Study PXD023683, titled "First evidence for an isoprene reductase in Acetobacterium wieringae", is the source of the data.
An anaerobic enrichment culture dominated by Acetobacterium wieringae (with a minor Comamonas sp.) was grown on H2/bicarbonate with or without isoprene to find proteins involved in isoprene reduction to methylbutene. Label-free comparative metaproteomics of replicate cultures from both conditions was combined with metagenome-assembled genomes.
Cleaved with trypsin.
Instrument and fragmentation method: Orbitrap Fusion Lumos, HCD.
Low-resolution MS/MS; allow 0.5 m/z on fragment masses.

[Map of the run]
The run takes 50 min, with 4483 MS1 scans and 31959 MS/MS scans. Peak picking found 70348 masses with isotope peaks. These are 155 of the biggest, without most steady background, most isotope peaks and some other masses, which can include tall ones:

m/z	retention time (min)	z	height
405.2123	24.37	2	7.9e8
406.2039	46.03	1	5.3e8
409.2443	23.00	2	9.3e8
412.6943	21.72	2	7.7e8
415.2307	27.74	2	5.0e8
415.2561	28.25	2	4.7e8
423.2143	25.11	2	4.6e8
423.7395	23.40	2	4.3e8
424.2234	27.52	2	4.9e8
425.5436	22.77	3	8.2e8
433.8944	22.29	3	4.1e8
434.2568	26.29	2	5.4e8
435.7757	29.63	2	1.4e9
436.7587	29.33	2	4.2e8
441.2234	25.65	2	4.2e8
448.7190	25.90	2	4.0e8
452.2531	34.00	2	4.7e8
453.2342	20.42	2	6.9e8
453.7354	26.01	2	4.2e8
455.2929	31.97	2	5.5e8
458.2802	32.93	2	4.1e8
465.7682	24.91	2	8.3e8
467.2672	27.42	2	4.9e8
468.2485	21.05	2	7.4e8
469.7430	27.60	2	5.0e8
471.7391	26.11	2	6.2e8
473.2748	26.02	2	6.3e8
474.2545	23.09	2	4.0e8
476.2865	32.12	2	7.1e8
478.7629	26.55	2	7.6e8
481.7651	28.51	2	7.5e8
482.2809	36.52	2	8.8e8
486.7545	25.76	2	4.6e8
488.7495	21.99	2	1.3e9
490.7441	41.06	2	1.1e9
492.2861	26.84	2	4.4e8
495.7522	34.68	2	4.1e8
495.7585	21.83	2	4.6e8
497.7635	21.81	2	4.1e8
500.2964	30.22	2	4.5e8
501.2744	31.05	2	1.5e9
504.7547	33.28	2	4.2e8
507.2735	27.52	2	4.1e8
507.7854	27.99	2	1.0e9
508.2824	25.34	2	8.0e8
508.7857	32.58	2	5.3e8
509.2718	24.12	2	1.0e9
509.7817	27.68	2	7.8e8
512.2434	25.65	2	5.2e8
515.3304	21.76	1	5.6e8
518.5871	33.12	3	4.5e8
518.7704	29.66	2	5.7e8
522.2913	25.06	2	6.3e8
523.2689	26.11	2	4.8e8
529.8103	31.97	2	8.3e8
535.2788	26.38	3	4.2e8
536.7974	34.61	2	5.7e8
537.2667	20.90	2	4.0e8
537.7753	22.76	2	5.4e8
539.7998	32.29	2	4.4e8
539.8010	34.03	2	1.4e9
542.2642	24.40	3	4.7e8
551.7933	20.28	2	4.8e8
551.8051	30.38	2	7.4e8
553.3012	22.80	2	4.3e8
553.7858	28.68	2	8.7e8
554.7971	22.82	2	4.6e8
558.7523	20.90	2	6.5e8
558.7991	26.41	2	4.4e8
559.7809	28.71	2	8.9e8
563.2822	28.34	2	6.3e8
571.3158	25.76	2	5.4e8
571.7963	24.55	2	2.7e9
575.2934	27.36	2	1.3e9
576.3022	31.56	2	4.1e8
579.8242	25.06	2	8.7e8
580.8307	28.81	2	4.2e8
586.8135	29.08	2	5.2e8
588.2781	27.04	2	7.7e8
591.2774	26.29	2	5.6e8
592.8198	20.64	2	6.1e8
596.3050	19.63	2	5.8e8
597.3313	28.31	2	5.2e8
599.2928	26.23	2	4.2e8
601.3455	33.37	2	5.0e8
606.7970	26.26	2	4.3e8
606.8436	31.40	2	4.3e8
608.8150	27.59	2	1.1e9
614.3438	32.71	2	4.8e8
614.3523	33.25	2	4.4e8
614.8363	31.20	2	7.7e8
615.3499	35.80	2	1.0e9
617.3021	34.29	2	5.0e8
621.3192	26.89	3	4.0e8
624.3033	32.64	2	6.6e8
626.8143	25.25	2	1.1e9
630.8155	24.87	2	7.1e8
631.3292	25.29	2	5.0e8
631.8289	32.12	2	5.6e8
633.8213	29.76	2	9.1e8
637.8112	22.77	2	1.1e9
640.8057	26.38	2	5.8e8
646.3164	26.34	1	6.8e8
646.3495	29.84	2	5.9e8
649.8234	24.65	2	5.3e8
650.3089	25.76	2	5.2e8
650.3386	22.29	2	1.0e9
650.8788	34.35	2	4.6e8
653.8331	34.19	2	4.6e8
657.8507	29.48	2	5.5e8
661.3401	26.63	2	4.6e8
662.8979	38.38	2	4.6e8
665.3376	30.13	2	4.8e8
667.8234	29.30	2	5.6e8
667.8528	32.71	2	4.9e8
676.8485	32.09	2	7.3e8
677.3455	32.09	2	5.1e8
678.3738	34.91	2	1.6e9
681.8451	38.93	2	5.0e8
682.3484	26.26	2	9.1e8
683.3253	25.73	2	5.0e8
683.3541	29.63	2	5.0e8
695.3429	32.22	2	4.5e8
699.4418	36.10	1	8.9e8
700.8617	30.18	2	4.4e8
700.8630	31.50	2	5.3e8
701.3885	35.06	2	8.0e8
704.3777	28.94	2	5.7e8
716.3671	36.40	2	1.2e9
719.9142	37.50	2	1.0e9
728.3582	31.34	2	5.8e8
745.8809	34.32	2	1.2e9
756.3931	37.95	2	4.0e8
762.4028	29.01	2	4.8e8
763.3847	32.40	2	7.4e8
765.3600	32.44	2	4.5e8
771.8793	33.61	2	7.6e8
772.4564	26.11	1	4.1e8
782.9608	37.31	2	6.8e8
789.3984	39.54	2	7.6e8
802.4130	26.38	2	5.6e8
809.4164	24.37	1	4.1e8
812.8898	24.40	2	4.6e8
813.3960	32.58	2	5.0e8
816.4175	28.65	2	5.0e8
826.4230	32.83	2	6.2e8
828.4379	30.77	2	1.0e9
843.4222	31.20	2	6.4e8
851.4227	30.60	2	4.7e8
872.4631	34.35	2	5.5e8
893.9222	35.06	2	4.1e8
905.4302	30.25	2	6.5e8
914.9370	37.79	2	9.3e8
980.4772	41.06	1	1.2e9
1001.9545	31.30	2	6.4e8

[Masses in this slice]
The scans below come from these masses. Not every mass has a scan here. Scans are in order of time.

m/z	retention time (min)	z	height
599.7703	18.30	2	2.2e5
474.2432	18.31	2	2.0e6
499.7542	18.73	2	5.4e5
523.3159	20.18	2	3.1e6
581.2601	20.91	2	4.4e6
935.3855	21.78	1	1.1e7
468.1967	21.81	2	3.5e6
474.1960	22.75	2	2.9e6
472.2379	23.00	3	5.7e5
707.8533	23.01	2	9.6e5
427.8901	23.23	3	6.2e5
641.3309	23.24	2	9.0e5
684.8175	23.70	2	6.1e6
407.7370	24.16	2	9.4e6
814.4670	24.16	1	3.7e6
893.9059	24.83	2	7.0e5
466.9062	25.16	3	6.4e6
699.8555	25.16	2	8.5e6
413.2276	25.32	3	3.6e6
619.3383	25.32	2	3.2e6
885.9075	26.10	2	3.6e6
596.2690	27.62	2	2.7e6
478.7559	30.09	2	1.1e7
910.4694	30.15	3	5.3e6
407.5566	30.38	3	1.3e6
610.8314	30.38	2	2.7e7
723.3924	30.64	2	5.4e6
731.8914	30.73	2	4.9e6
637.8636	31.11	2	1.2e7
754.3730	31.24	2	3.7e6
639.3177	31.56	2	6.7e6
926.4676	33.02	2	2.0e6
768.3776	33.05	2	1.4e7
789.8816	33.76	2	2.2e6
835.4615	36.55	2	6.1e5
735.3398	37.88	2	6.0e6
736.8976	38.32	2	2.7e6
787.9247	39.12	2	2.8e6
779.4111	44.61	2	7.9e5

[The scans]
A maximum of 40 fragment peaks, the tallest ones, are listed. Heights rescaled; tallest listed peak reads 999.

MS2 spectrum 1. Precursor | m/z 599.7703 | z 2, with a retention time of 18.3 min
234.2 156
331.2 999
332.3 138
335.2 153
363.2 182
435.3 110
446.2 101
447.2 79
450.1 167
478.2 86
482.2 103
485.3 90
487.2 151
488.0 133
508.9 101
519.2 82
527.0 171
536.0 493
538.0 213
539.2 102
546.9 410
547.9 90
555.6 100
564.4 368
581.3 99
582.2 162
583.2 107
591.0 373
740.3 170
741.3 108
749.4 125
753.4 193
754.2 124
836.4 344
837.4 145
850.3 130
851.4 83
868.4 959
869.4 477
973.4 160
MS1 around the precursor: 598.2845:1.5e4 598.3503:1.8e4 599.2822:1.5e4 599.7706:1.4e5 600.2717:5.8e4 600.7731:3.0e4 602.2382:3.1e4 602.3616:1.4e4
Peptide candidates:
#1 AGPHSTSDDPSK (prob. 99%)
Matched peaks:
m/z 234.2: y2
m/z 331.2: y3
m/z 335.2: a4
m/z 363.2: b4
m/z 446.2: y4
m/z 450.1: b5
m/z 487.2: y9++
m/z 527.0: b11++ or y10-H2O++
m/z 536.0: y10++
m/z 564.4: y11++
m/z 591.0: parent-H2O++
m/z 749.4: y7
m/z 753.4: b8
m/z 836.4: y8
m/z 837.4: y8 iso1
m/z 850.3: b9-H2O
m/z 851.4: b9-H2O iso1
m/z 868.4: b9
m/z 869.4: b9 iso1
m/z 973.4: y9

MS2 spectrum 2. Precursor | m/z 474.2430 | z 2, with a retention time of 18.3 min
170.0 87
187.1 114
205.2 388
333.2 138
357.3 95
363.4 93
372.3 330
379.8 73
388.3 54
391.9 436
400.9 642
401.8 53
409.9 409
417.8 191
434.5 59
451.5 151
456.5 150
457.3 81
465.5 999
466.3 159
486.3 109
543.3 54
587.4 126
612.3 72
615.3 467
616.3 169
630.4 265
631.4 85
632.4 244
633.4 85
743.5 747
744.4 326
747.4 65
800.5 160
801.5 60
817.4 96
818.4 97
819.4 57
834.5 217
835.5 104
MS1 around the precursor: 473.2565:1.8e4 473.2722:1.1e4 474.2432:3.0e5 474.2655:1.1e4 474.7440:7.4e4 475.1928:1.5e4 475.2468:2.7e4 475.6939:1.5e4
Peptide candidates:
#1 LSREEKGE (prob. 99%)
Matched peaks:
m/z 187.1: y2-H2O
m/z 205.2: y2
m/z 333.2: y3
m/z 357.3: b3
m/z 372.3: b6++
m/z 400.9: b7++
m/z 417.8: y7++
m/z 465.5: parent-H2O++
m/z 486.3: b4
m/z 587.4: a5
m/z 615.3: b5
m/z 616.3: b5 iso1
m/z 743.5: b6
m/z 744.4: b6 iso1
m/z 747.4: y6
m/z 800.5: b7
m/z 801.5: b7 iso1
m/z 817.4: y7-NH3
m/z 834.5: y7
m/z 835.5: y7 iso1

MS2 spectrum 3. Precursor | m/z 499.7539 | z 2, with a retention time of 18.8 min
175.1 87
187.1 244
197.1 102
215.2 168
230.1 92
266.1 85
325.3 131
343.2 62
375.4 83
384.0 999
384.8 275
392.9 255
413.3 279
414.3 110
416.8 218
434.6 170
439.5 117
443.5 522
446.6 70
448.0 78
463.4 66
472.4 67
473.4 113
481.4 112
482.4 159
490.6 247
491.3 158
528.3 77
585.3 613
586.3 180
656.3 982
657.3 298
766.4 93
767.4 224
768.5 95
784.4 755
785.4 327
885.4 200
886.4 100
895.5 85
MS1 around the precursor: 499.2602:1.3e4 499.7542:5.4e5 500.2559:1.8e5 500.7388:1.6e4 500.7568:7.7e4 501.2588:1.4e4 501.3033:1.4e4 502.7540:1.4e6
Peptide candidates:
#1 LTQAGDHTR (prob. 99%)
Matched peaks:
m/z 175.1: y1
m/z 187.1: a2
m/z 197.1: b2-H2O
m/z 215.2: b2
m/z 325.3: b3-H2O
m/z 343.2: b3
m/z 384.0: y7-H2O++
m/z 392.9: y7++
m/z 413.3: y3
m/z 414.3: b4
m/z 443.5: y8++
m/z 528.3: y4
m/z 585.3: y5
m/z 586.3: b6
m/z 656.3: y6
m/z 657.3: y6 iso1
m/z 766.4: y7-H2O
m/z 767.4: y7-NH3
m/z 768.5: y7-NH3 iso1
m/z 784.4: y7
m/z 785.4: y7 iso1
m/z 885.4: y8
m/z 886.4: y8 iso1

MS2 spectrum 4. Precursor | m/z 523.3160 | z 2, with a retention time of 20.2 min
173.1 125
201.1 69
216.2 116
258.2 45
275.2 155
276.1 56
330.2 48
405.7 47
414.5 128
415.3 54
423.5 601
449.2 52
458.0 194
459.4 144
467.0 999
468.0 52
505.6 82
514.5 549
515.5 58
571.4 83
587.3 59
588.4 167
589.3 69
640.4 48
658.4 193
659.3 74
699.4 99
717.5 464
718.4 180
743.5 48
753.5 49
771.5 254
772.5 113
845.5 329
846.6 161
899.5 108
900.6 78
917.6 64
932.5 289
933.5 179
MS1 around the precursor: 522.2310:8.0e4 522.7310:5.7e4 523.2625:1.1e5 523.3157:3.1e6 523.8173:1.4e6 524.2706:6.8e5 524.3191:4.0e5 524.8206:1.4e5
Peptide candidates:
#1 LSKEEAIKK (prob. 99%)
Matched peaks:
m/z 173.1: a2
m/z 201.1: b2
m/z 258.2: y2-NH3
m/z 275.2: y2
m/z 423.5: y7++
m/z 458.0: y8-H2O++
m/z 459.4: y4
m/z 467.0: y8++
m/z 514.5: parent-H2O++
m/z 571.4: y5-NH3
m/z 587.3: b5
m/z 588.4: y5
m/z 589.3: y5 iso1
m/z 640.4: b6-H2O
m/z 658.4: b6
m/z 659.3: b6 iso1
m/z 699.4: y6-H2O
m/z 717.5: y6
m/z 718.4: y6 iso1
m/z 743.5: a7
m/z 753.5: b7-H2O
m/z 771.5: b7
m/z 772.5: b7 iso1
m/z 845.5: y7
m/z 846.6: y7 iso1
m/z 899.5: b8
m/z 900.6: b8 iso1
m/z 932.5: y8
m/z 933.5: y8 iso1

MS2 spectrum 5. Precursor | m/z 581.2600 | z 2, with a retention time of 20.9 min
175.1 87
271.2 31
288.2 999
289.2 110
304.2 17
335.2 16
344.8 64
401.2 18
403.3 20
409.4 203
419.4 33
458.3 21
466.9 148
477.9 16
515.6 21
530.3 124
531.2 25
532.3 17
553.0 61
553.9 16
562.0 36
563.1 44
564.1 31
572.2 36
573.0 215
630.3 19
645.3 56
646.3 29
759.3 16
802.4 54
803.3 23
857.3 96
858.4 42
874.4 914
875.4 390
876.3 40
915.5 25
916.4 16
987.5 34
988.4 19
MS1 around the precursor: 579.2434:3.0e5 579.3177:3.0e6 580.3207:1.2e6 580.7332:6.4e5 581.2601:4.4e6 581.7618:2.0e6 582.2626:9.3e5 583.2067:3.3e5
Peptide candidates:
#1 NDDEREDIR (prob. 99%)
Matched peaks:
m/z 175.1: y1
m/z 271.2: y2-NH3
m/z 288.2: y2
m/z 344.8: y5++
m/z 403.3: y3
m/z 409.4: y6++
m/z 466.9: y7++
m/z 630.3: b5
m/z 759.3: b6
m/z 857.3: b7-NH3
m/z 858.4: b7-NH3 iso1
m/z 874.4: b7
m/z 875.4: b7 iso1
m/z 915.5: y7-NH3
m/z 916.4: y7-NH3 iso1
m/z 987.5: b8
m/z 988.4: b8 iso1

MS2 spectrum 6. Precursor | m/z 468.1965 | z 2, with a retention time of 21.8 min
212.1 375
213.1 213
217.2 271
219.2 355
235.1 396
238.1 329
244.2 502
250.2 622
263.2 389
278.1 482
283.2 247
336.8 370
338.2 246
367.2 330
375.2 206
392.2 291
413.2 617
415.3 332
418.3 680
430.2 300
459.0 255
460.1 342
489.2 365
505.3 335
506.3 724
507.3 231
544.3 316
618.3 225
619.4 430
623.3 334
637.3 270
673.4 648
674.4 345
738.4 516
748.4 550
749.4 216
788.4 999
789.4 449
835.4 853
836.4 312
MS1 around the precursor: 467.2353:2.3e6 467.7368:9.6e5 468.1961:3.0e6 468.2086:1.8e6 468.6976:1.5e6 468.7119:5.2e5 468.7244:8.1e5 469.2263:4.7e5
Peptide candidates:
#1 NYNNPNAE (prob. 98%)
Matched peaks:
m/z 219.2: y2
m/z 250.2: a2
m/z 278.1: b2
m/z 375.2: b3-NH3
m/z 392.2: b3
m/z 430.2: y4
m/z 459.0: parent-H2O++
m/z 506.3: b4
m/z 507.3: b4 iso1
m/z 544.3: y5
m/z 788.4: b7
m/z 789.4: b7 iso1

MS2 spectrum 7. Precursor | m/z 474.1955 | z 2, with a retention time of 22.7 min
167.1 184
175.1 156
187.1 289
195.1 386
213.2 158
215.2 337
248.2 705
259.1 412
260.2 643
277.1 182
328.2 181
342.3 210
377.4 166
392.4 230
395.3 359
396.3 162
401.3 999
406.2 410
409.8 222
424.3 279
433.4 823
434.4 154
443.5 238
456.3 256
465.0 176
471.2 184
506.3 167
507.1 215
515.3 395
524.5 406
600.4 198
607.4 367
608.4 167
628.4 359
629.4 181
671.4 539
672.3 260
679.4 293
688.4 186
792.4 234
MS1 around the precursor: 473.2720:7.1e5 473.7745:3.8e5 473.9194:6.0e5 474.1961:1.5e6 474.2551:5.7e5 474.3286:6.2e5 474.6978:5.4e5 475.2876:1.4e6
Peptide candidates:
#1 EM[Oxidation]M[Oxidation]EFTK (prob. 99%)
Matched peaks:
m/z 248.2: y2
m/z 259.1: b2-H2O
m/z 277.1: b2
m/z 395.3: y3
m/z 406.2: b3-H2O
m/z 409.8: y6++
m/z 424.3: b3
m/z 506.3: y4-H2O
m/z 524.5: y4
m/z 671.4: y5
m/z 672.3: y5 iso1

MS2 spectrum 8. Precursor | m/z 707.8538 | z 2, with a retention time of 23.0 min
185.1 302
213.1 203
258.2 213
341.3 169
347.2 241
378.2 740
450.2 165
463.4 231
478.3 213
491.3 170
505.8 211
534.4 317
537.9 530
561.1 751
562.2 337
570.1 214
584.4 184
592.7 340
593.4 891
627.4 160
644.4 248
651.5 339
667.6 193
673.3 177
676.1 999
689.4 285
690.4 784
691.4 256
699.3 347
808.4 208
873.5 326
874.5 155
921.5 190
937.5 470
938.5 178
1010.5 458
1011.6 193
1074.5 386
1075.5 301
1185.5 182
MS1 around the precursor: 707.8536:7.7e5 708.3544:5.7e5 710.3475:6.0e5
Peptide candidates:
#1 LVQHNDTLM[Oxidation]AEK (prob. 99%)
Matched peaks:
m/z 185.1: a2
m/z 213.1: b2
m/z 258.2: y2-H2O
m/z 341.3: b3
m/z 347.2: y3
m/z 450.2: a4
m/z 478.3: b4
m/z 537.9: y9++
m/z 651.5: y11++
m/z 689.4: b6-H2O
m/z 690.4: b6-NH3 or y6-H2O
m/z 699.3: parent-H2O++
m/z 808.4: b7
m/z 921.5: b8
m/z 937.5: y8
m/z 938.5: y8 iso1
m/z 1074.5: y9
m/z 1075.5: y9 iso1
m/z 1185.5: y10-NH3

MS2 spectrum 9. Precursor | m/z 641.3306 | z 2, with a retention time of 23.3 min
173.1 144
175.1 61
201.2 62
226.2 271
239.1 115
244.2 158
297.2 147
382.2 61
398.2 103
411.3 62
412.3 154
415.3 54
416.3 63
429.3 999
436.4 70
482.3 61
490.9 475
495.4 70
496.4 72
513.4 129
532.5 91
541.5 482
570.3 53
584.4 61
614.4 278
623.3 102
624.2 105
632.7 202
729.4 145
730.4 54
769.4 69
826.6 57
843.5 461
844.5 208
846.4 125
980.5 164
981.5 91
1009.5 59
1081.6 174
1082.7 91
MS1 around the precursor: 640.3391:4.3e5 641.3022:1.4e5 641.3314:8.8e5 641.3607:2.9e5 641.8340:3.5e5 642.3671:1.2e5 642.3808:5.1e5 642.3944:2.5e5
Peptide candidates:
#1 TVTHNDTPQIR (prob. 99%)
Matched peaks:
m/z 173.1: a2
m/z 175.1: y1
m/z 201.2: b2
m/z 411.3: a4
m/z 416.3: y3
m/z 490.9: y8++
m/z 495.4: y4-H2O
m/z 496.4: y4-NH3
m/z 513.4: y4
m/z 532.5: y9-H2O++
m/z 541.5: y9++
m/z 614.4: y5
m/z 632.7: parent-H2O++
m/z 729.4: y6
m/z 730.4: y6 iso1
m/z 769.4: b7
m/z 826.6: y7-NH3
m/z 843.5: y7
m/z 844.5: y7 iso1
m/z 980.5: y8
m/z 981.5: y8 iso1
m/z 1081.6: y9
m/z 1082.7: y9 iso1

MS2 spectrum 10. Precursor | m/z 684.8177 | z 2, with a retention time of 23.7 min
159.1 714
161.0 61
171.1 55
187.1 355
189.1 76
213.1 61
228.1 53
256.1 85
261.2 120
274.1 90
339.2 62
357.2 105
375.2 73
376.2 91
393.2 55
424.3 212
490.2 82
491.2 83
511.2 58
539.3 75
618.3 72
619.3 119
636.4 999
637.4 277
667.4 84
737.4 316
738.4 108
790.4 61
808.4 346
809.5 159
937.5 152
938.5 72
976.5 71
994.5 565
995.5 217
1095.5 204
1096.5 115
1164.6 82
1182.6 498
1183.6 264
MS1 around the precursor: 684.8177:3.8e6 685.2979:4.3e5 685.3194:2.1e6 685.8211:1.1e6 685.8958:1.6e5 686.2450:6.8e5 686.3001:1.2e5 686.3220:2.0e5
Peptide candidates:
#1 SVSTGEATPDYNK (prob. 99%)
Matched peaks:
m/z 159.1: a2
m/z 187.1: b2
m/z 256.1: b3-H2O
m/z 261.2: y2
m/z 274.1: b3
m/z 357.2: b4-H2O
m/z 375.2: b4
m/z 424.3: y3
m/z 539.3: y4
m/z 618.3: y5-H2O
m/z 619.3: y5-NH3
m/z 636.4: y5
m/z 637.4: y5 iso1
m/z 737.4: y6
m/z 738.4: y6 iso1
m/z 790.4: y7-H2O
m/z 808.4: y7
m/z 809.5: y7 iso1
m/z 937.5: y8
m/z 938.5: y8 iso1
m/z 976.5: y9-H2O
m/z 994.5: y9
m/z 995.5: y9 iso1
m/z 1095.5: y10
m/z 1096.5: y10 iso1
m/z 1164.6: y11-H2O
m/z 1182.6: y11
m/z 1183.6: y11 iso1

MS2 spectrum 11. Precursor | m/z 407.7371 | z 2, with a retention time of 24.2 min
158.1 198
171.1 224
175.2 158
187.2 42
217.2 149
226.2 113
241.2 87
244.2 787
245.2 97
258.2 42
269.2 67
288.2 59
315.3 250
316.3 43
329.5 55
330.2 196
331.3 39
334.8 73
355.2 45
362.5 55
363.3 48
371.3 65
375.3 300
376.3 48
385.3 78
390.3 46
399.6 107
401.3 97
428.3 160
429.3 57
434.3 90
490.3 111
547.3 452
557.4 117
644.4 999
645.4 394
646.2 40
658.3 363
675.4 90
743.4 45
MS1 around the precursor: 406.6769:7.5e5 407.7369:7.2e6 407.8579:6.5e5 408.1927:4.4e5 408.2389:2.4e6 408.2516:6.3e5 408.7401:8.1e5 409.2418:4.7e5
Peptide candidates:
#1 AVSEIAPK (prob. 95%)
Matched peaks:
m/z 171.1: b2
m/z 226.2: y2-H2O
m/z 241.2: b3-NH3
m/z 244.2: y2
m/z 258.2: b3
m/z 315.3: y3
m/z 428.3: y4
m/z 429.3: y4 iso1
m/z 557.4: y5
m/z 644.4: y6
m/z 645.4: y6 iso1
m/z 743.4: y7

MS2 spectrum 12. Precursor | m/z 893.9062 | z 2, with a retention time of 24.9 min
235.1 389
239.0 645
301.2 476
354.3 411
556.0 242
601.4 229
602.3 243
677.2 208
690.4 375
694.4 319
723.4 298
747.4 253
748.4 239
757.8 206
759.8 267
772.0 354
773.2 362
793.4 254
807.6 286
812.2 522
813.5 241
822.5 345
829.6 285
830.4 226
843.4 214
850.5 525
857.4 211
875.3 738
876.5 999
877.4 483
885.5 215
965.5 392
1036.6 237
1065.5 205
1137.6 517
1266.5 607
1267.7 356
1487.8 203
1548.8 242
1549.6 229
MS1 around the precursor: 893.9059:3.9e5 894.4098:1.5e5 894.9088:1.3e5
Peptide candidates:
#1 M[Oxidation]SASQETAATVNYNQR (prob. 90%)
Matched peaks:
m/z 235.1: b2
m/z 677.2: y5-NH3
m/z 694.4: y5
m/z 723.4: a7
m/z 793.4: y6
m/z 822.5: b8
m/z 875.3: b9-H2O
m/z 965.5: y8
m/z 1036.6: y9
m/z 1065.5: a11
m/z 1137.6: y10
m/z 1266.5: y11
m/z 1267.7: y11 iso1

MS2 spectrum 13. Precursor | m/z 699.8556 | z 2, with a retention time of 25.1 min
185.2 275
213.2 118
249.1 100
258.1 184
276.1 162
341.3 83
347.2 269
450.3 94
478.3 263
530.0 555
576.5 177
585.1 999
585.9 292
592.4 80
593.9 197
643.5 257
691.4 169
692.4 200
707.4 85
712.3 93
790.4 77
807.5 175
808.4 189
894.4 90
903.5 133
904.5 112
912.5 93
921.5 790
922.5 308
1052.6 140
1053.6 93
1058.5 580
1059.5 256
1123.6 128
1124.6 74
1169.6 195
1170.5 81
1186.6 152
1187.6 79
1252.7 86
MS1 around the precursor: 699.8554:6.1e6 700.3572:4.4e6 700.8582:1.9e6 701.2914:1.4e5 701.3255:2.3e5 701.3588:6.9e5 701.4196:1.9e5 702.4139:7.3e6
Against scan 8, the neutral mass is about 16.00 Da lighter. The peaks in common include that scan's b2, b3, b7 and y3. Moved by the same mass, divided by the ion's charge: that scan's y9 to 1058.5, y9++ to 530.0, y11++ to 643.5.
Peptide candidates:
#1 LVQHNDTLMAEK (prob. 99%)
Matched peaks:
m/z 185.2: a2
m/z 213.2: b2
m/z 258.1: y2-H2O
m/z 276.1: y2
m/z 341.3: b3
m/z 347.2: y3
m/z 450.3: a4
m/z 478.3: y4 or b4
m/z 530.0: y9++
m/z 592.4: b5
m/z 593.9: y10++
m/z 643.5: y11++
m/z 692.4: y6
m/z 707.4: b6
m/z 807.5: y7
m/z 808.4: b7
m/z 903.5: b8-H2O or y8-H2O
m/z 921.5: y8 or b8
m/z 1052.6: b9
m/z 1053.6: b9 iso1
m/z 1058.5: y9
m/z 1059.5: y9 iso1
m/z 1123.6: b10
m/z 1124.6: b10 iso1
m/z 1169.6: y10-NH3
m/z 1170.5: y10-NH3 iso1
m/z 1186.6: y10
m/z 1187.6: y10 iso1
m/z 1252.7: b11

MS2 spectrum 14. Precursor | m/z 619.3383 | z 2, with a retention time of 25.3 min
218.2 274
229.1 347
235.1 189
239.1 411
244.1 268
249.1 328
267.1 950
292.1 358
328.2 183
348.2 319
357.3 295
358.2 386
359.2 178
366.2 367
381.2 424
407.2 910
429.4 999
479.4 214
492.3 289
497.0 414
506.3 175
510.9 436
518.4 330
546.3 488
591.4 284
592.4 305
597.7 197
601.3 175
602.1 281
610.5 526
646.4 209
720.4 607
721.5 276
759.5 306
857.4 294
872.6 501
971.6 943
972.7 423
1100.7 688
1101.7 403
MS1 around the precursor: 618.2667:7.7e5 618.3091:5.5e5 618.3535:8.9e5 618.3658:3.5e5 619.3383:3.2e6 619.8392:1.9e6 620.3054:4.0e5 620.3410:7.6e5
Peptide candidates:
#1 HEVLLQHYAK (prob. 99%)
Matched peaks:
m/z 218.2: y2
m/z 239.1: a2
m/z 249.1: b2-H2O
m/z 267.1: b2
m/z 348.2: b3-H2O
m/z 366.2: b3
m/z 381.2: y3
m/z 429.4: b7++
m/z 479.4: b4
m/z 510.9: b8++
m/z 518.4: y4
m/z 546.3: b9++
m/z 592.4: b5
m/z 610.5: parent-H2O++
m/z 646.4: y5
m/z 720.4: b6
m/z 721.5: b6 iso1
m/z 759.5: y6
m/z 857.4: b7
m/z 872.6: y7
m/z 971.6: y8
m/z 972.7: y8 iso1
m/z 1100.7: y9
m/z 1101.7: y9 iso1

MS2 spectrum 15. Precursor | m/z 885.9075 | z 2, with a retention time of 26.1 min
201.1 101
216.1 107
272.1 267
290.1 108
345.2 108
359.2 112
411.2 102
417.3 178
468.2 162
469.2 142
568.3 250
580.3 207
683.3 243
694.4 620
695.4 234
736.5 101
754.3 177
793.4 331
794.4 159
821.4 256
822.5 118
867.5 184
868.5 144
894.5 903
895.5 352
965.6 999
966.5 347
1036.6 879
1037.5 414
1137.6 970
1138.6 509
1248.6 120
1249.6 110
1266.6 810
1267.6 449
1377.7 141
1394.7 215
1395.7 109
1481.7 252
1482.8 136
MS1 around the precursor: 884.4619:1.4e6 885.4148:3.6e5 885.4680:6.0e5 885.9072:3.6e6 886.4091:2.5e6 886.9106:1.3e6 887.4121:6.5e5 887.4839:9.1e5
Against scan 12, the neutral mass is about 16.00 Da lighter. The peaks in common include that scan's y5, y6, y8, y9, y10 and y11.
Peptide candidates:
#1 MSASQETAATVNYNQR (prob. 99%)
Matched peaks:
m/z 201.1: b2-H2O
m/z 272.1: b3-H2O
m/z 290.1: b3
m/z 359.2: b4-H2O
m/z 417.3: y3
m/z 580.3: y4
m/z 694.4: y5
m/z 695.4: y5 iso1
m/z 793.4: y6
m/z 794.4: y6 iso1
m/z 894.5: y7
m/z 895.5: y7 iso1
m/z 965.6: y8
m/z 966.5: y8 iso1
m/z 1036.6: y9
m/z 1037.5: y9 iso1
m/z 1137.6: y10
m/z 1138.6: y10 iso1
m/z 1248.6: y11-H2O
m/z 1266.6: y11
m/z 1267.6: y11 iso1
m/z 1377.7: y12-NH3
m/z 1394.7: y12
m/z 1395.7: y12 iso1
m/z 1481.7: y13
m/z 1482.8: y13 iso1

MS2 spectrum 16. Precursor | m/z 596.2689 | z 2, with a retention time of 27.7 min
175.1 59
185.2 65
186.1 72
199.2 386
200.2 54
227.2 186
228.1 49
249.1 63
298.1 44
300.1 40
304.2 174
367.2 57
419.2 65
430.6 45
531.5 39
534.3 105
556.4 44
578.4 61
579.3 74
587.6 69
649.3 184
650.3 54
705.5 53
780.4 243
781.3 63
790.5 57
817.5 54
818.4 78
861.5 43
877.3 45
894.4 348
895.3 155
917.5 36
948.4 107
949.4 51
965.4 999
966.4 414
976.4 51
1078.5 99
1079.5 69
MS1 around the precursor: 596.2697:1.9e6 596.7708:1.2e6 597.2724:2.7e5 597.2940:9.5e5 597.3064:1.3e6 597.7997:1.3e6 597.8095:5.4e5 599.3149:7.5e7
Peptide candidates:
#1 LLANMDDDER (prob. 99%)
Matched peaks:
m/z 175.1: y1
m/z 199.2: a2
m/z 227.2: b2
m/z 298.1: b3
m/z 304.2: y2
m/z 419.2: y3
m/z 534.3: y4
m/z 649.3: y5
m/z 650.3: y5 iso1
m/z 780.4: y6
m/z 781.3: y6 iso1
m/z 877.3: y7-NH3
m/z 894.4: y7
m/z 895.3: y7 iso1
m/z 948.4: y8-NH3
m/z 949.4: y8-NH3 iso1
m/z 965.4: y8
m/z 966.4: y8 iso1
m/z 1078.5: y9
m/z 1079.5: y9 iso1

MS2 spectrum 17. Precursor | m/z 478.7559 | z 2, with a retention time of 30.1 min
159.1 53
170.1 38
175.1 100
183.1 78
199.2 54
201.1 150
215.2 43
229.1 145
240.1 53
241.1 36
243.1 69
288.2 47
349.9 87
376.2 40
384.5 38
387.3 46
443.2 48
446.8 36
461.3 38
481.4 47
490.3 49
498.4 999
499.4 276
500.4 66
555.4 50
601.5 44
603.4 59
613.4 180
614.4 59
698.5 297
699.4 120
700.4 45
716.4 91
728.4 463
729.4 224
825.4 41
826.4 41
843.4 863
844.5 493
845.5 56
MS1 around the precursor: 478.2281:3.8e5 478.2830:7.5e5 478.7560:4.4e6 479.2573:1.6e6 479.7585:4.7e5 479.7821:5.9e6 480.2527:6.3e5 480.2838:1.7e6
Peptide candidates:
#1 IDDDPILR (prob. 99%)
Matched peaks:
m/z 175.1: y1
m/z 201.1: a2
m/z 229.1: b2
m/z 288.2: y2
m/z 498.4: y4
m/z 499.4: y4 iso1
m/z 613.4: y5
m/z 614.4: y5 iso1
m/z 728.4: y6
m/z 729.4: y6 iso1
m/z 825.4: y7-H2O
m/z 826.4: y7-NH3
m/z 843.4: y7
m/z 844.5: y7 iso1

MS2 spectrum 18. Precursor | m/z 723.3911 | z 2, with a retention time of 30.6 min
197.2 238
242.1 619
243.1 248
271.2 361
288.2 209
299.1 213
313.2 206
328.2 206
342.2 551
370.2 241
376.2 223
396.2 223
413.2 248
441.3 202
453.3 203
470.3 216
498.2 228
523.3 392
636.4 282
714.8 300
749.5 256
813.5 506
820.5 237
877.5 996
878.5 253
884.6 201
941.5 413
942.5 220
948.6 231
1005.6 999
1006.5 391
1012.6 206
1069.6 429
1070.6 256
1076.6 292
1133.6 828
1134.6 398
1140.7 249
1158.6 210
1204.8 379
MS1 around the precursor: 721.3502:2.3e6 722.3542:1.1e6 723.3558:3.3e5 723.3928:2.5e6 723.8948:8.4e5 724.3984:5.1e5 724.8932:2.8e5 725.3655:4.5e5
Peptide candidates:
#1 AAVAGAGAGAIIM[Oxidation]GATK (prob. 99%)
Matched peaks:
m/z 242.1: b3
m/z 313.2: b4
m/z 342.2: a5
m/z 370.2: b5
m/z 376.2: y4
m/z 413.2: a6
m/z 441.3: b6
m/z 470.3: a7
m/z 498.2: b7
m/z 523.3: y5
m/z 636.4: y6
m/z 714.8: parent-H2O++
m/z 749.5: y7
m/z 820.5: y8
m/z 877.5: y9
m/z 878.5: y9 iso1
m/z 948.6: y10
m/z 1005.6: y11
m/z 1006.5: y11 iso1
m/z 1076.6: y12
m/z 1133.6: y13
m/z 1134.6: y13 iso1
m/z 1204.8: y14

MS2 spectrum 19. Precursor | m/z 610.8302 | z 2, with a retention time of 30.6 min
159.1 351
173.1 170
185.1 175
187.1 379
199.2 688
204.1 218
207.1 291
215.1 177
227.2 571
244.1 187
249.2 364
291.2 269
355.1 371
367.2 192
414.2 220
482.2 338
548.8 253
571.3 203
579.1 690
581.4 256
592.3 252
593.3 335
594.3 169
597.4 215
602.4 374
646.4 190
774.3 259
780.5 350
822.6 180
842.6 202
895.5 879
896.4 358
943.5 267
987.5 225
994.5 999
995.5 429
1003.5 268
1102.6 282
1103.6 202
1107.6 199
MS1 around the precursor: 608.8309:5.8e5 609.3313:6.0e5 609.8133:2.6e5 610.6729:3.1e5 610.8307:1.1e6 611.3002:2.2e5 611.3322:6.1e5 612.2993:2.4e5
Peptide candidates:
#1 ILVDAQVDYGK (prob. 99%)
Matched peaks:
m/z 187.1: y2-NH3
m/z 199.2: a2
m/z 204.1: y2
m/z 227.2: b2
m/z 291.2: y5++
m/z 355.1: y6++
m/z 367.2: y3
m/z 482.2: y4
m/z 581.4: y5
m/z 780.5: y7
m/z 895.5: y8
m/z 896.4: y8 iso1
m/z 994.5: y9
m/z 995.5: y9 iso1
m/z 1107.6: y10

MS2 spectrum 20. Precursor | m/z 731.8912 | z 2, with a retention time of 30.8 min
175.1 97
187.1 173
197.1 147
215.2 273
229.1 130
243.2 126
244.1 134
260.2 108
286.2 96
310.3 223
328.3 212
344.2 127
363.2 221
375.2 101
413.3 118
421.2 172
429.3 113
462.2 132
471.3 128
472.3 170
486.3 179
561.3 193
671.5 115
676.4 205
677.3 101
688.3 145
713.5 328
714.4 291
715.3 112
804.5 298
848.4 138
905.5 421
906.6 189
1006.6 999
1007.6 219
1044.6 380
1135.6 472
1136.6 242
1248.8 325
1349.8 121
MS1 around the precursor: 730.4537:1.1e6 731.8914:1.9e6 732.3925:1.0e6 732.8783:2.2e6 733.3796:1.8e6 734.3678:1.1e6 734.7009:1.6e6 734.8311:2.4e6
Peptide candidates:
#1 ITLETTQDVVSTR (prob. 99%)
Matched peaks:
m/z 175.1: y1
m/z 187.1: a2
m/z 197.1: b2-H2O
m/z 215.2: b2
m/z 310.3: b3-H2O
m/z 328.3: b3
m/z 363.2: y3
m/z 429.3: a4
m/z 462.2: y4
m/z 561.3: y5
m/z 676.4: y6
m/z 677.3: y6 iso1
m/z 804.5: y7
m/z 905.5: y8
m/z 906.6: y8 iso1
m/z 1006.6: y9
m/z 1007.6: y9 iso1
m/z 1135.6: y10
m/z 1136.6: y10 iso1
m/z 1248.8: y11
m/z 1349.8: y12

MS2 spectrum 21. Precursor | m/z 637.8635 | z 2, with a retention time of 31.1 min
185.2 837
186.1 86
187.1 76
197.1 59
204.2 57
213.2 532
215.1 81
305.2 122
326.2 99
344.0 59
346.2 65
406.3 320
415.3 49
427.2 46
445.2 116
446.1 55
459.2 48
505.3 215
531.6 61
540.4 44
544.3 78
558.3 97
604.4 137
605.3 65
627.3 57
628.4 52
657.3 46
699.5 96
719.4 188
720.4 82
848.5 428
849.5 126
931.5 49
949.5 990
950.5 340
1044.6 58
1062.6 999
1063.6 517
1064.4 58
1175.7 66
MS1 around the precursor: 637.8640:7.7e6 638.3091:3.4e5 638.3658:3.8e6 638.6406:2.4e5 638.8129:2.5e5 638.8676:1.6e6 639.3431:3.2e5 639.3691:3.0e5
Peptide candidates:
#1 VIITEDVVTTGK (prob. 99%)
Matched peaks:
m/z 185.2: a2
m/z 204.2: y2
m/z 213.2: b2
m/z 305.2: y3
m/z 326.2: b3
m/z 406.3: y4
m/z 427.2: b4
m/z 505.3: y5
m/z 604.4: y6
m/z 605.3: y6 iso1
m/z 719.4: y7
m/z 720.4: y7 iso1
m/z 848.5: y8
m/z 849.5: y8 iso1
m/z 931.5: y9-H2O
m/z 949.5: y9
m/z 950.5: y9 iso1
m/z 1044.6: y10-H2O
m/z 1062.6: y10
m/z 1063.6: y10 iso1
m/z 1175.7: y11

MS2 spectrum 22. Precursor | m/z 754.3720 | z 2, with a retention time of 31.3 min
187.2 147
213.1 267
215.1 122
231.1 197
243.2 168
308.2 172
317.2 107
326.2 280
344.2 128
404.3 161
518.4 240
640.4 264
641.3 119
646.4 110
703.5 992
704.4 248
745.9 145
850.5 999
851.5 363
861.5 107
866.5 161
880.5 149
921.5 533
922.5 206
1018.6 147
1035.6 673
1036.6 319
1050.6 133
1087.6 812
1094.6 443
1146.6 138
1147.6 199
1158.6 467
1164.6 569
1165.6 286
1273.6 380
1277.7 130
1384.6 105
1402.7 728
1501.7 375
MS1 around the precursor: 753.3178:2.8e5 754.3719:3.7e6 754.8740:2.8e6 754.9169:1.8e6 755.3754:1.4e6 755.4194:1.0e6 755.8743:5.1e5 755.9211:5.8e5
Peptide candidates:
#1 ETIENAFGQNSGIK (prob. 99%)
Matched peaks:
m/z 213.1: b2-H2O
m/z 231.1: b2
m/z 243.2: y2-NH3
m/z 317.2: y3
m/z 326.2: b3-H2O
m/z 344.2: b3
m/z 404.3: y4
m/z 518.4: y5
m/z 640.4: b6-H2O
m/z 646.4: y6
m/z 703.5: y7
m/z 704.4: y7 iso1
m/z 850.5: y8
m/z 851.5: y8 iso1
m/z 921.5: y9
m/z 922.5: y9 iso1
m/z 1018.6: y10-NH3
m/z 1035.6: y10
m/z 1036.6: y10 iso1
m/z 1146.6: y11-H2O
m/z 1147.6: y11-NH3
m/z 1164.6: y11
m/z 1165.6: y11 iso1
m/z 1277.7: y12

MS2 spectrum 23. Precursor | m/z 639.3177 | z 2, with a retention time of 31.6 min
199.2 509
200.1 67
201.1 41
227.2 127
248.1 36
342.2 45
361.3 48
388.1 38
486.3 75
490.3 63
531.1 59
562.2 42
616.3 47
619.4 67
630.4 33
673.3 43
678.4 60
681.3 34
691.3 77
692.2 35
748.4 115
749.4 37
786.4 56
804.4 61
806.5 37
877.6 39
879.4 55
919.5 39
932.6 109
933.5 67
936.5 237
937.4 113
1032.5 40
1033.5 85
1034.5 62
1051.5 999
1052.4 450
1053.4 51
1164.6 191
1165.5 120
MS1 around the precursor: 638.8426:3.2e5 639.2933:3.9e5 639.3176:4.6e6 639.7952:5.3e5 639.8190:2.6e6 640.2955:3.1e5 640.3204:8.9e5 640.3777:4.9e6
Peptide candidates:
#1 IIDGMEEELTK (prob. 99%)
Matched peaks:
m/z 199.2: a2
m/z 227.2: b2
m/z 248.1: y2
m/z 342.2: b3
m/z 361.3: y3
m/z 490.3: y4
m/z 619.4: y5
m/z 630.4: parent-H2O++
m/z 748.4: y6
m/z 749.4: y6 iso1
m/z 879.4: y7
m/z 919.5: y8-NH3
m/z 936.5: y8
m/z 937.4: y8 iso1
m/z 1033.5: y9-H2O
m/z 1051.5: y9
m/z 1052.4: y9 iso1
m/z 1164.6: y10
m/z 1165.5: y10 iso1

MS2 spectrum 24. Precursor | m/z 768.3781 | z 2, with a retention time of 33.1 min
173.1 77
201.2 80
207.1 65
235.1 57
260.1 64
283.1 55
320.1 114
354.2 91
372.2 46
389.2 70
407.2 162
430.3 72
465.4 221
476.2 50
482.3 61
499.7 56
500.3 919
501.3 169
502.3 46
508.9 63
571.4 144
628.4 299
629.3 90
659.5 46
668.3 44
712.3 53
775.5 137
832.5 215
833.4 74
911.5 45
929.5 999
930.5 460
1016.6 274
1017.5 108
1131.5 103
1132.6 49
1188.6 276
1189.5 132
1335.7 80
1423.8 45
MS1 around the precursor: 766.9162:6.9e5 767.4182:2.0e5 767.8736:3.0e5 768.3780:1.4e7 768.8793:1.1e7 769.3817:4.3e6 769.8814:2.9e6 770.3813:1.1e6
Peptide candidates:
#1 ISFGDSPGFGAPGGAAK (prob. 99%)
Matched peaks:
m/z 173.1: a2
m/z 320.1: a3
m/z 465.4: y11++
m/z 482.3: y6-H2O
m/z 500.3: y6
m/z 501.3: y6 iso1
m/z 508.9: y12++
m/z 571.4: y7
m/z 628.4: y8
m/z 629.3: y8 iso1
m/z 659.5: y15-H2O++
m/z 668.3: y15++
m/z 775.5: y9
m/z 832.5: y10
m/z 833.4: y10 iso1
m/z 911.5: y11-H2O
m/z 929.5: y11
m/z 930.5: y11 iso1
m/z 1016.6: y12
m/z 1017.5: y12 iso1
m/z 1131.5: y13
m/z 1132.6: y13 iso1
m/z 1188.6: y14
m/z 1189.5: y14 iso1
m/z 1335.7: y15

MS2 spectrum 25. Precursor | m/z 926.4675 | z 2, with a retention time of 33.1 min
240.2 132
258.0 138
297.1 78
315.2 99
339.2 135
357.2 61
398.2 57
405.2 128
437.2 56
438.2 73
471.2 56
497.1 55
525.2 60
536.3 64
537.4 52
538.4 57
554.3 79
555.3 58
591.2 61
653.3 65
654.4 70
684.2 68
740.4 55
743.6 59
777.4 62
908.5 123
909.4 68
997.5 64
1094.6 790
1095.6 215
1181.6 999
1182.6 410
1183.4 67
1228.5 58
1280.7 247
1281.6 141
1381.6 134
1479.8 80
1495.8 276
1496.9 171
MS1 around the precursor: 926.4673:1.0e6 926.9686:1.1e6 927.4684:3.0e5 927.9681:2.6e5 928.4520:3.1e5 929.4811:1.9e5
Peptide candidates:
#1 GVTVNTVSPGYVGTDMVR (prob. 98%)
Matched peaks:
m/z 240.2: b3-H2O
m/z 258.0: b3
m/z 339.2: b4-H2O
m/z 357.2: b4
m/z 405.2: y3
m/z 471.2: b5
m/z 554.3: b6-H2O
m/z 591.2: y11++
m/z 653.3: b7-H2O
m/z 654.4: b7-NH3
m/z 740.4: b8-H2O
m/z 777.4: y7
m/z 997.5: y9
m/z 1094.6: y10
m/z 1095.6: y10 iso1
m/z 1181.6: y11
m/z 1182.6: y11 iso1
m/z 1280.7: y12
m/z 1281.6: y12 iso1
m/z 1381.6: y13
m/z 1495.8: y14
m/z 1496.9: y14 iso1

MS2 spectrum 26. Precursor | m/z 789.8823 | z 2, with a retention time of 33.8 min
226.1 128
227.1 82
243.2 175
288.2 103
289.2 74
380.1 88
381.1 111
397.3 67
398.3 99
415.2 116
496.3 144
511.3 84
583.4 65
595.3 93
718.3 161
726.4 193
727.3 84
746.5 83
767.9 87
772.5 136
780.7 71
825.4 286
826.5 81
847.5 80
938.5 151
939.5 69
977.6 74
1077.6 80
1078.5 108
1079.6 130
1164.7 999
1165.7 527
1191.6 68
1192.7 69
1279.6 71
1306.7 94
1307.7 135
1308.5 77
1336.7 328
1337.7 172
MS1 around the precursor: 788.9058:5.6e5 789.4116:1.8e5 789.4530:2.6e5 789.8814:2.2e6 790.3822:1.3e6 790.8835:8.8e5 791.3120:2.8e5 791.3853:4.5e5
Peptide candidates:
#1 NQGDPEIVMVTYGR (prob. 99%)
Matched peaks:
m/z 226.1: b2-NH3
m/z 243.2: b2
m/z 397.3: b4-H2O
m/z 398.3: b4-NH3
m/z 415.2: b4
m/z 496.3: y4
m/z 595.3: y5
m/z 726.4: y6
m/z 727.3: y6 iso1
m/z 825.4: y7
m/z 826.5: y7 iso1
m/z 938.5: y8
m/z 939.5: y8 iso1
m/z 1164.7: y10
m/z 1165.7: y10 iso1
m/z 1279.6: y11
m/z 1336.7: y12
m/z 1337.7: y12 iso1

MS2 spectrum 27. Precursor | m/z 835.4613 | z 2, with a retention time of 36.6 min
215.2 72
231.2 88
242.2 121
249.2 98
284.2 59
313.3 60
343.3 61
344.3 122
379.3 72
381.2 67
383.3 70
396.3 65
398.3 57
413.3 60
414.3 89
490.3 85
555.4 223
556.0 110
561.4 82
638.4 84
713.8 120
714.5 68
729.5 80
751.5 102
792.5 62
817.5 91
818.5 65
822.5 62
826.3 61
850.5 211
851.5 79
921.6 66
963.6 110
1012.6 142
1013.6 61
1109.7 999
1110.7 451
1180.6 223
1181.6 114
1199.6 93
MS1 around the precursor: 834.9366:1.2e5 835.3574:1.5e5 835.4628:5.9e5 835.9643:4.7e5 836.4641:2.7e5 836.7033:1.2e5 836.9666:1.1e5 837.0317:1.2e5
Peptide candidates:
#1 FTLQAPPADQELVLK (prob. 90%)
Matched peaks:
m/z 231.2: b2-H2O
m/z 242.2: y2-H2O
m/z 249.2: b2
m/z 344.3: b3-H2O
m/z 490.3: b4
m/z 555.4: y10++
m/z 561.4: b5
m/z 729.5: y6
m/z 1012.6: y9
m/z 1013.6: y9 iso1
m/z 1109.7: y10
m/z 1110.7: y10 iso1
m/z 1180.6: y11 or b11-H2O

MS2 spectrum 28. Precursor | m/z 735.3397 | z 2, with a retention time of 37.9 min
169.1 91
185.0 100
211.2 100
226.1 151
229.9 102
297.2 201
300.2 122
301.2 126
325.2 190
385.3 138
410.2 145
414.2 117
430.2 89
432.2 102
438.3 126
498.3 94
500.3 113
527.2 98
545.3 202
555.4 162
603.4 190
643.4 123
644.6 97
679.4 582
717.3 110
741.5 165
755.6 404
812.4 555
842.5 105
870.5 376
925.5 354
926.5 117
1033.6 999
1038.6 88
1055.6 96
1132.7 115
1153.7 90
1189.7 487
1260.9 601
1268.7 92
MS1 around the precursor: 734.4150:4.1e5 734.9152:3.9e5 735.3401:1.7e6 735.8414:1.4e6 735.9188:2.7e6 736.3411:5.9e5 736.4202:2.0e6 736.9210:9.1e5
Peptide candidates:
#1 DSDGGLIAWNYMK (prob. 90%)
Matched peaks:
m/z 185.0: b2-H2O
m/z 300.2: b3-H2O
m/z 414.2: b5-H2O
m/z 432.2: b5
m/z 545.3: b6
m/z 555.4: y4
m/z 741.5: y5
m/z 812.4: y6
m/z 925.5: y7
m/z 926.5: y7 iso1
m/z 1038.6: y8

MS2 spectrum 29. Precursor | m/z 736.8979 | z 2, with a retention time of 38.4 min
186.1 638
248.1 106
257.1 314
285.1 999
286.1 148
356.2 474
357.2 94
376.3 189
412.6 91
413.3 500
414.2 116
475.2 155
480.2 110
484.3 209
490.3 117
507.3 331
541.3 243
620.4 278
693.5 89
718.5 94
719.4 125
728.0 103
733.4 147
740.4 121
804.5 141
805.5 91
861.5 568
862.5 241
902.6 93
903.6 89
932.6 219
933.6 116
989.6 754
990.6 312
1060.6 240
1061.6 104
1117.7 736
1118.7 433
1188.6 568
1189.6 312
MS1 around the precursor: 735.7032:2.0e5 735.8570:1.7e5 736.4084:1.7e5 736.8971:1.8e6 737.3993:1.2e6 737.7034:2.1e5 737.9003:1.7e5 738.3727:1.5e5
Peptide candidates:
#1 [Carbamyl]-AAVAGAGAGAIIMGATK (prob. 90%)
Matched peaks:
m/z 186.1: b2
m/z 248.1: y2
m/z 257.1: a3
m/z 285.1: b3
m/z 356.2: b4
m/z 357.2: b4 iso1
m/z 376.3: y4
m/z 413.3: b5
m/z 414.2: b5 iso1
m/z 484.3: b6
m/z 490.3: y5-NH3
m/z 507.3: y5
m/z 541.3: b7
m/z 620.4: y6
m/z 728.0: parent-H2O++
m/z 733.4: y7
m/z 740.4: b10
m/z 804.5: y8
m/z 805.5: y8 iso1
m/z 861.5: y9
m/z 862.5: y9 iso1
m/z 932.6: y10
m/z 933.6: y10 iso1
m/z 989.6: y11
m/z 990.6: y11 iso1
m/z 1060.6: y12
m/z 1061.6: y12 iso1
m/z 1117.7: y13
m/z 1118.7: y13 iso1
m/z 1188.6: y14
m/z 1189.6: y14 iso1

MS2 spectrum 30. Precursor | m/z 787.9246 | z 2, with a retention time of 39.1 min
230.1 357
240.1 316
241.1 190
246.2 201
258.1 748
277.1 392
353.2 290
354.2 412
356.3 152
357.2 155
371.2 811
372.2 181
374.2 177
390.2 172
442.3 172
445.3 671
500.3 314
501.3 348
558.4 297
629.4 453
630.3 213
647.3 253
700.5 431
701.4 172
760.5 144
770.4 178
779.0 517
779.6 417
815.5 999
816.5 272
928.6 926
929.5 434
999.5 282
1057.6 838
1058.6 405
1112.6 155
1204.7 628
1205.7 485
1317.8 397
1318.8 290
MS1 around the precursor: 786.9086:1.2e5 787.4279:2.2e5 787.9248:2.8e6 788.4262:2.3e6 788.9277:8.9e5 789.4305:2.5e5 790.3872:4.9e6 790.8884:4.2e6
Peptide candidates:
#1 QELFEIDAAIAQVK (prob. 99%)
Matched peaks:
m/z 230.1: a2
m/z 240.1: b2-H2O
m/z 246.2: y2
m/z 258.1: b2
m/z 353.2: b3-H2O
m/z 354.2: b3-NH3
m/z 356.3: y3-H2O
m/z 357.2: y3-NH3
m/z 371.2: b3
m/z 372.2: b3 iso1
m/z 374.2: y3
m/z 445.3: y4
m/z 500.3: b4-H2O
m/z 501.3: b4-NH3
m/z 558.4: y5
m/z 629.4: y6
m/z 647.3: b5
m/z 700.5: y7
m/z 701.4: y7 iso1
m/z 760.5: b6
m/z 779.0: parent-H2O++
m/z 815.5: y8
m/z 816.5: y8 iso1
m/z 928.6: y9
m/z 929.5: y9 iso1
m/z 999.5: b9-H2O
m/z 1057.6: y10
m/z 1058.6: y10 iso1
m/z 1112.6: b10-H2O
m/z 1204.7: y11
m/z 1205.7: y11 iso1
m/z 1317.8: y12
m/z 1318.8: y12 iso1

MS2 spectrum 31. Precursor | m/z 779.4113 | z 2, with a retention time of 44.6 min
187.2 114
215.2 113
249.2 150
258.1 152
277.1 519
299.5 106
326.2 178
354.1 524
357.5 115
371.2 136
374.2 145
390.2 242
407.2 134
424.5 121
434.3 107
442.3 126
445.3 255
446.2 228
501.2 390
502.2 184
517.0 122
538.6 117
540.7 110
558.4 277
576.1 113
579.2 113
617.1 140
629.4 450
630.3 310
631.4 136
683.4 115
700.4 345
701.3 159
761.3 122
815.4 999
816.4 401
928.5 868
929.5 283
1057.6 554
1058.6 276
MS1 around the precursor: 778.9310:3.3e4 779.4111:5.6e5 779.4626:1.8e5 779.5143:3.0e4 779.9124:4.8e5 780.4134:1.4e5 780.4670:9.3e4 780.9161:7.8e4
Against scan 30, this peptide measures about 17.03 Da lighter. The peaks in common include scan 30's y3, y4, y5, y6, y7, y8, y9 and y10. Shifted by that mass: that scan's b3 to 354.1.
Peptide candidates:
#1 [Gln->pyro-Glu]-QELFEIDAAIAQVK (prob. 99%)
Matched peaks:
m/z 326.2: a3
m/z 354.1: b3
m/z 374.2: y3
m/z 445.3: y4
m/z 501.2: b4
m/z 558.4: y5
m/z 629.4: y6
m/z 683.4: y7-NH3
m/z 700.4: y7
m/z 701.3: y7 iso1
m/z 815.4: y8
m/z 816.4: y8 iso1
m/z 928.5: y9
m/z 929.5: b8
m/z 1057.6: y10
m/z 1058.6: y10 iso1

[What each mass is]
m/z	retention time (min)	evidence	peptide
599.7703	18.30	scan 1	AGPHSTSDDPSK
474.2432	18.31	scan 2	LSREEKGE
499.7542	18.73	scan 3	LTQAGDHTR
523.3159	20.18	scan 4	LSKEEAIKK
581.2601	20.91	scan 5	NDDEREDIR
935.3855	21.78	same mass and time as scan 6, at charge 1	NYNNPNAE
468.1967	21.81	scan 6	NYNNPNAE
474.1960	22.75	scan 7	EM[Oxidation]M[Oxidation]EFTK
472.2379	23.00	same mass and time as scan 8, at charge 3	LVQHNDTLM[Oxidation]AEK
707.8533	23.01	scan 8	LVQHNDTLM[Oxidation]AEK
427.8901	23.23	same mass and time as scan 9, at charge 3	TVTHNDTPQIR
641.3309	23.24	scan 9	TVTHNDTPQIR
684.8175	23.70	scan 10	SVSTGEATPDYNK
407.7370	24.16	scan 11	AVSEIAPK
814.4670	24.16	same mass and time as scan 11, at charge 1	AVSEIAPK
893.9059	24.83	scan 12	M[Oxidation]SASQETAATVNYNQR
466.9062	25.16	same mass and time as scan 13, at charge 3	LVQHNDTLMAEK
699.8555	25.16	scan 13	LVQHNDTLMAEK
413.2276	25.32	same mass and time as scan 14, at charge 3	HEVLLQHYAK
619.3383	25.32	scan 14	HEVLLQHYAK
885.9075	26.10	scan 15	MSASQETAATVNYNQR
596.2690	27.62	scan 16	LLANMDDDER
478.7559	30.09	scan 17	IDDDPILR
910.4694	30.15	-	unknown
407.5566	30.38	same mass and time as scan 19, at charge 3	ILVDAQVDYGK
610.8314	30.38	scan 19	ILVDAQVDYGK
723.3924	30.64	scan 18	AAVAGAGAGAIIM[Oxidation]GATK
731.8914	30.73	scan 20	ITLETTQDVVSTR
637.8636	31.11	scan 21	VIITEDVVTTGK
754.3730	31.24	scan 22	ETIENAFGQNSGIK
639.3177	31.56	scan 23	IIDGMEEELTK
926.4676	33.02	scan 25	GVTVNTVSPGYVGTDMVR
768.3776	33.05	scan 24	ISFGDSPGFGAPGGAAK
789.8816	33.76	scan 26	NQGDPEIVMVTYGR
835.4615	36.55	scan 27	FTLQAPPADQELVLK
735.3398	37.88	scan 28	DSDGGLIAWNYMK
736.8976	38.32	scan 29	[Carbamyl]-AAVAGAGAGAIIMGATK
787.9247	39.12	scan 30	QELFEIDAAIAQVK
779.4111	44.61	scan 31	[Gln->pyro-Glu]-QELFEIDAAIAQVK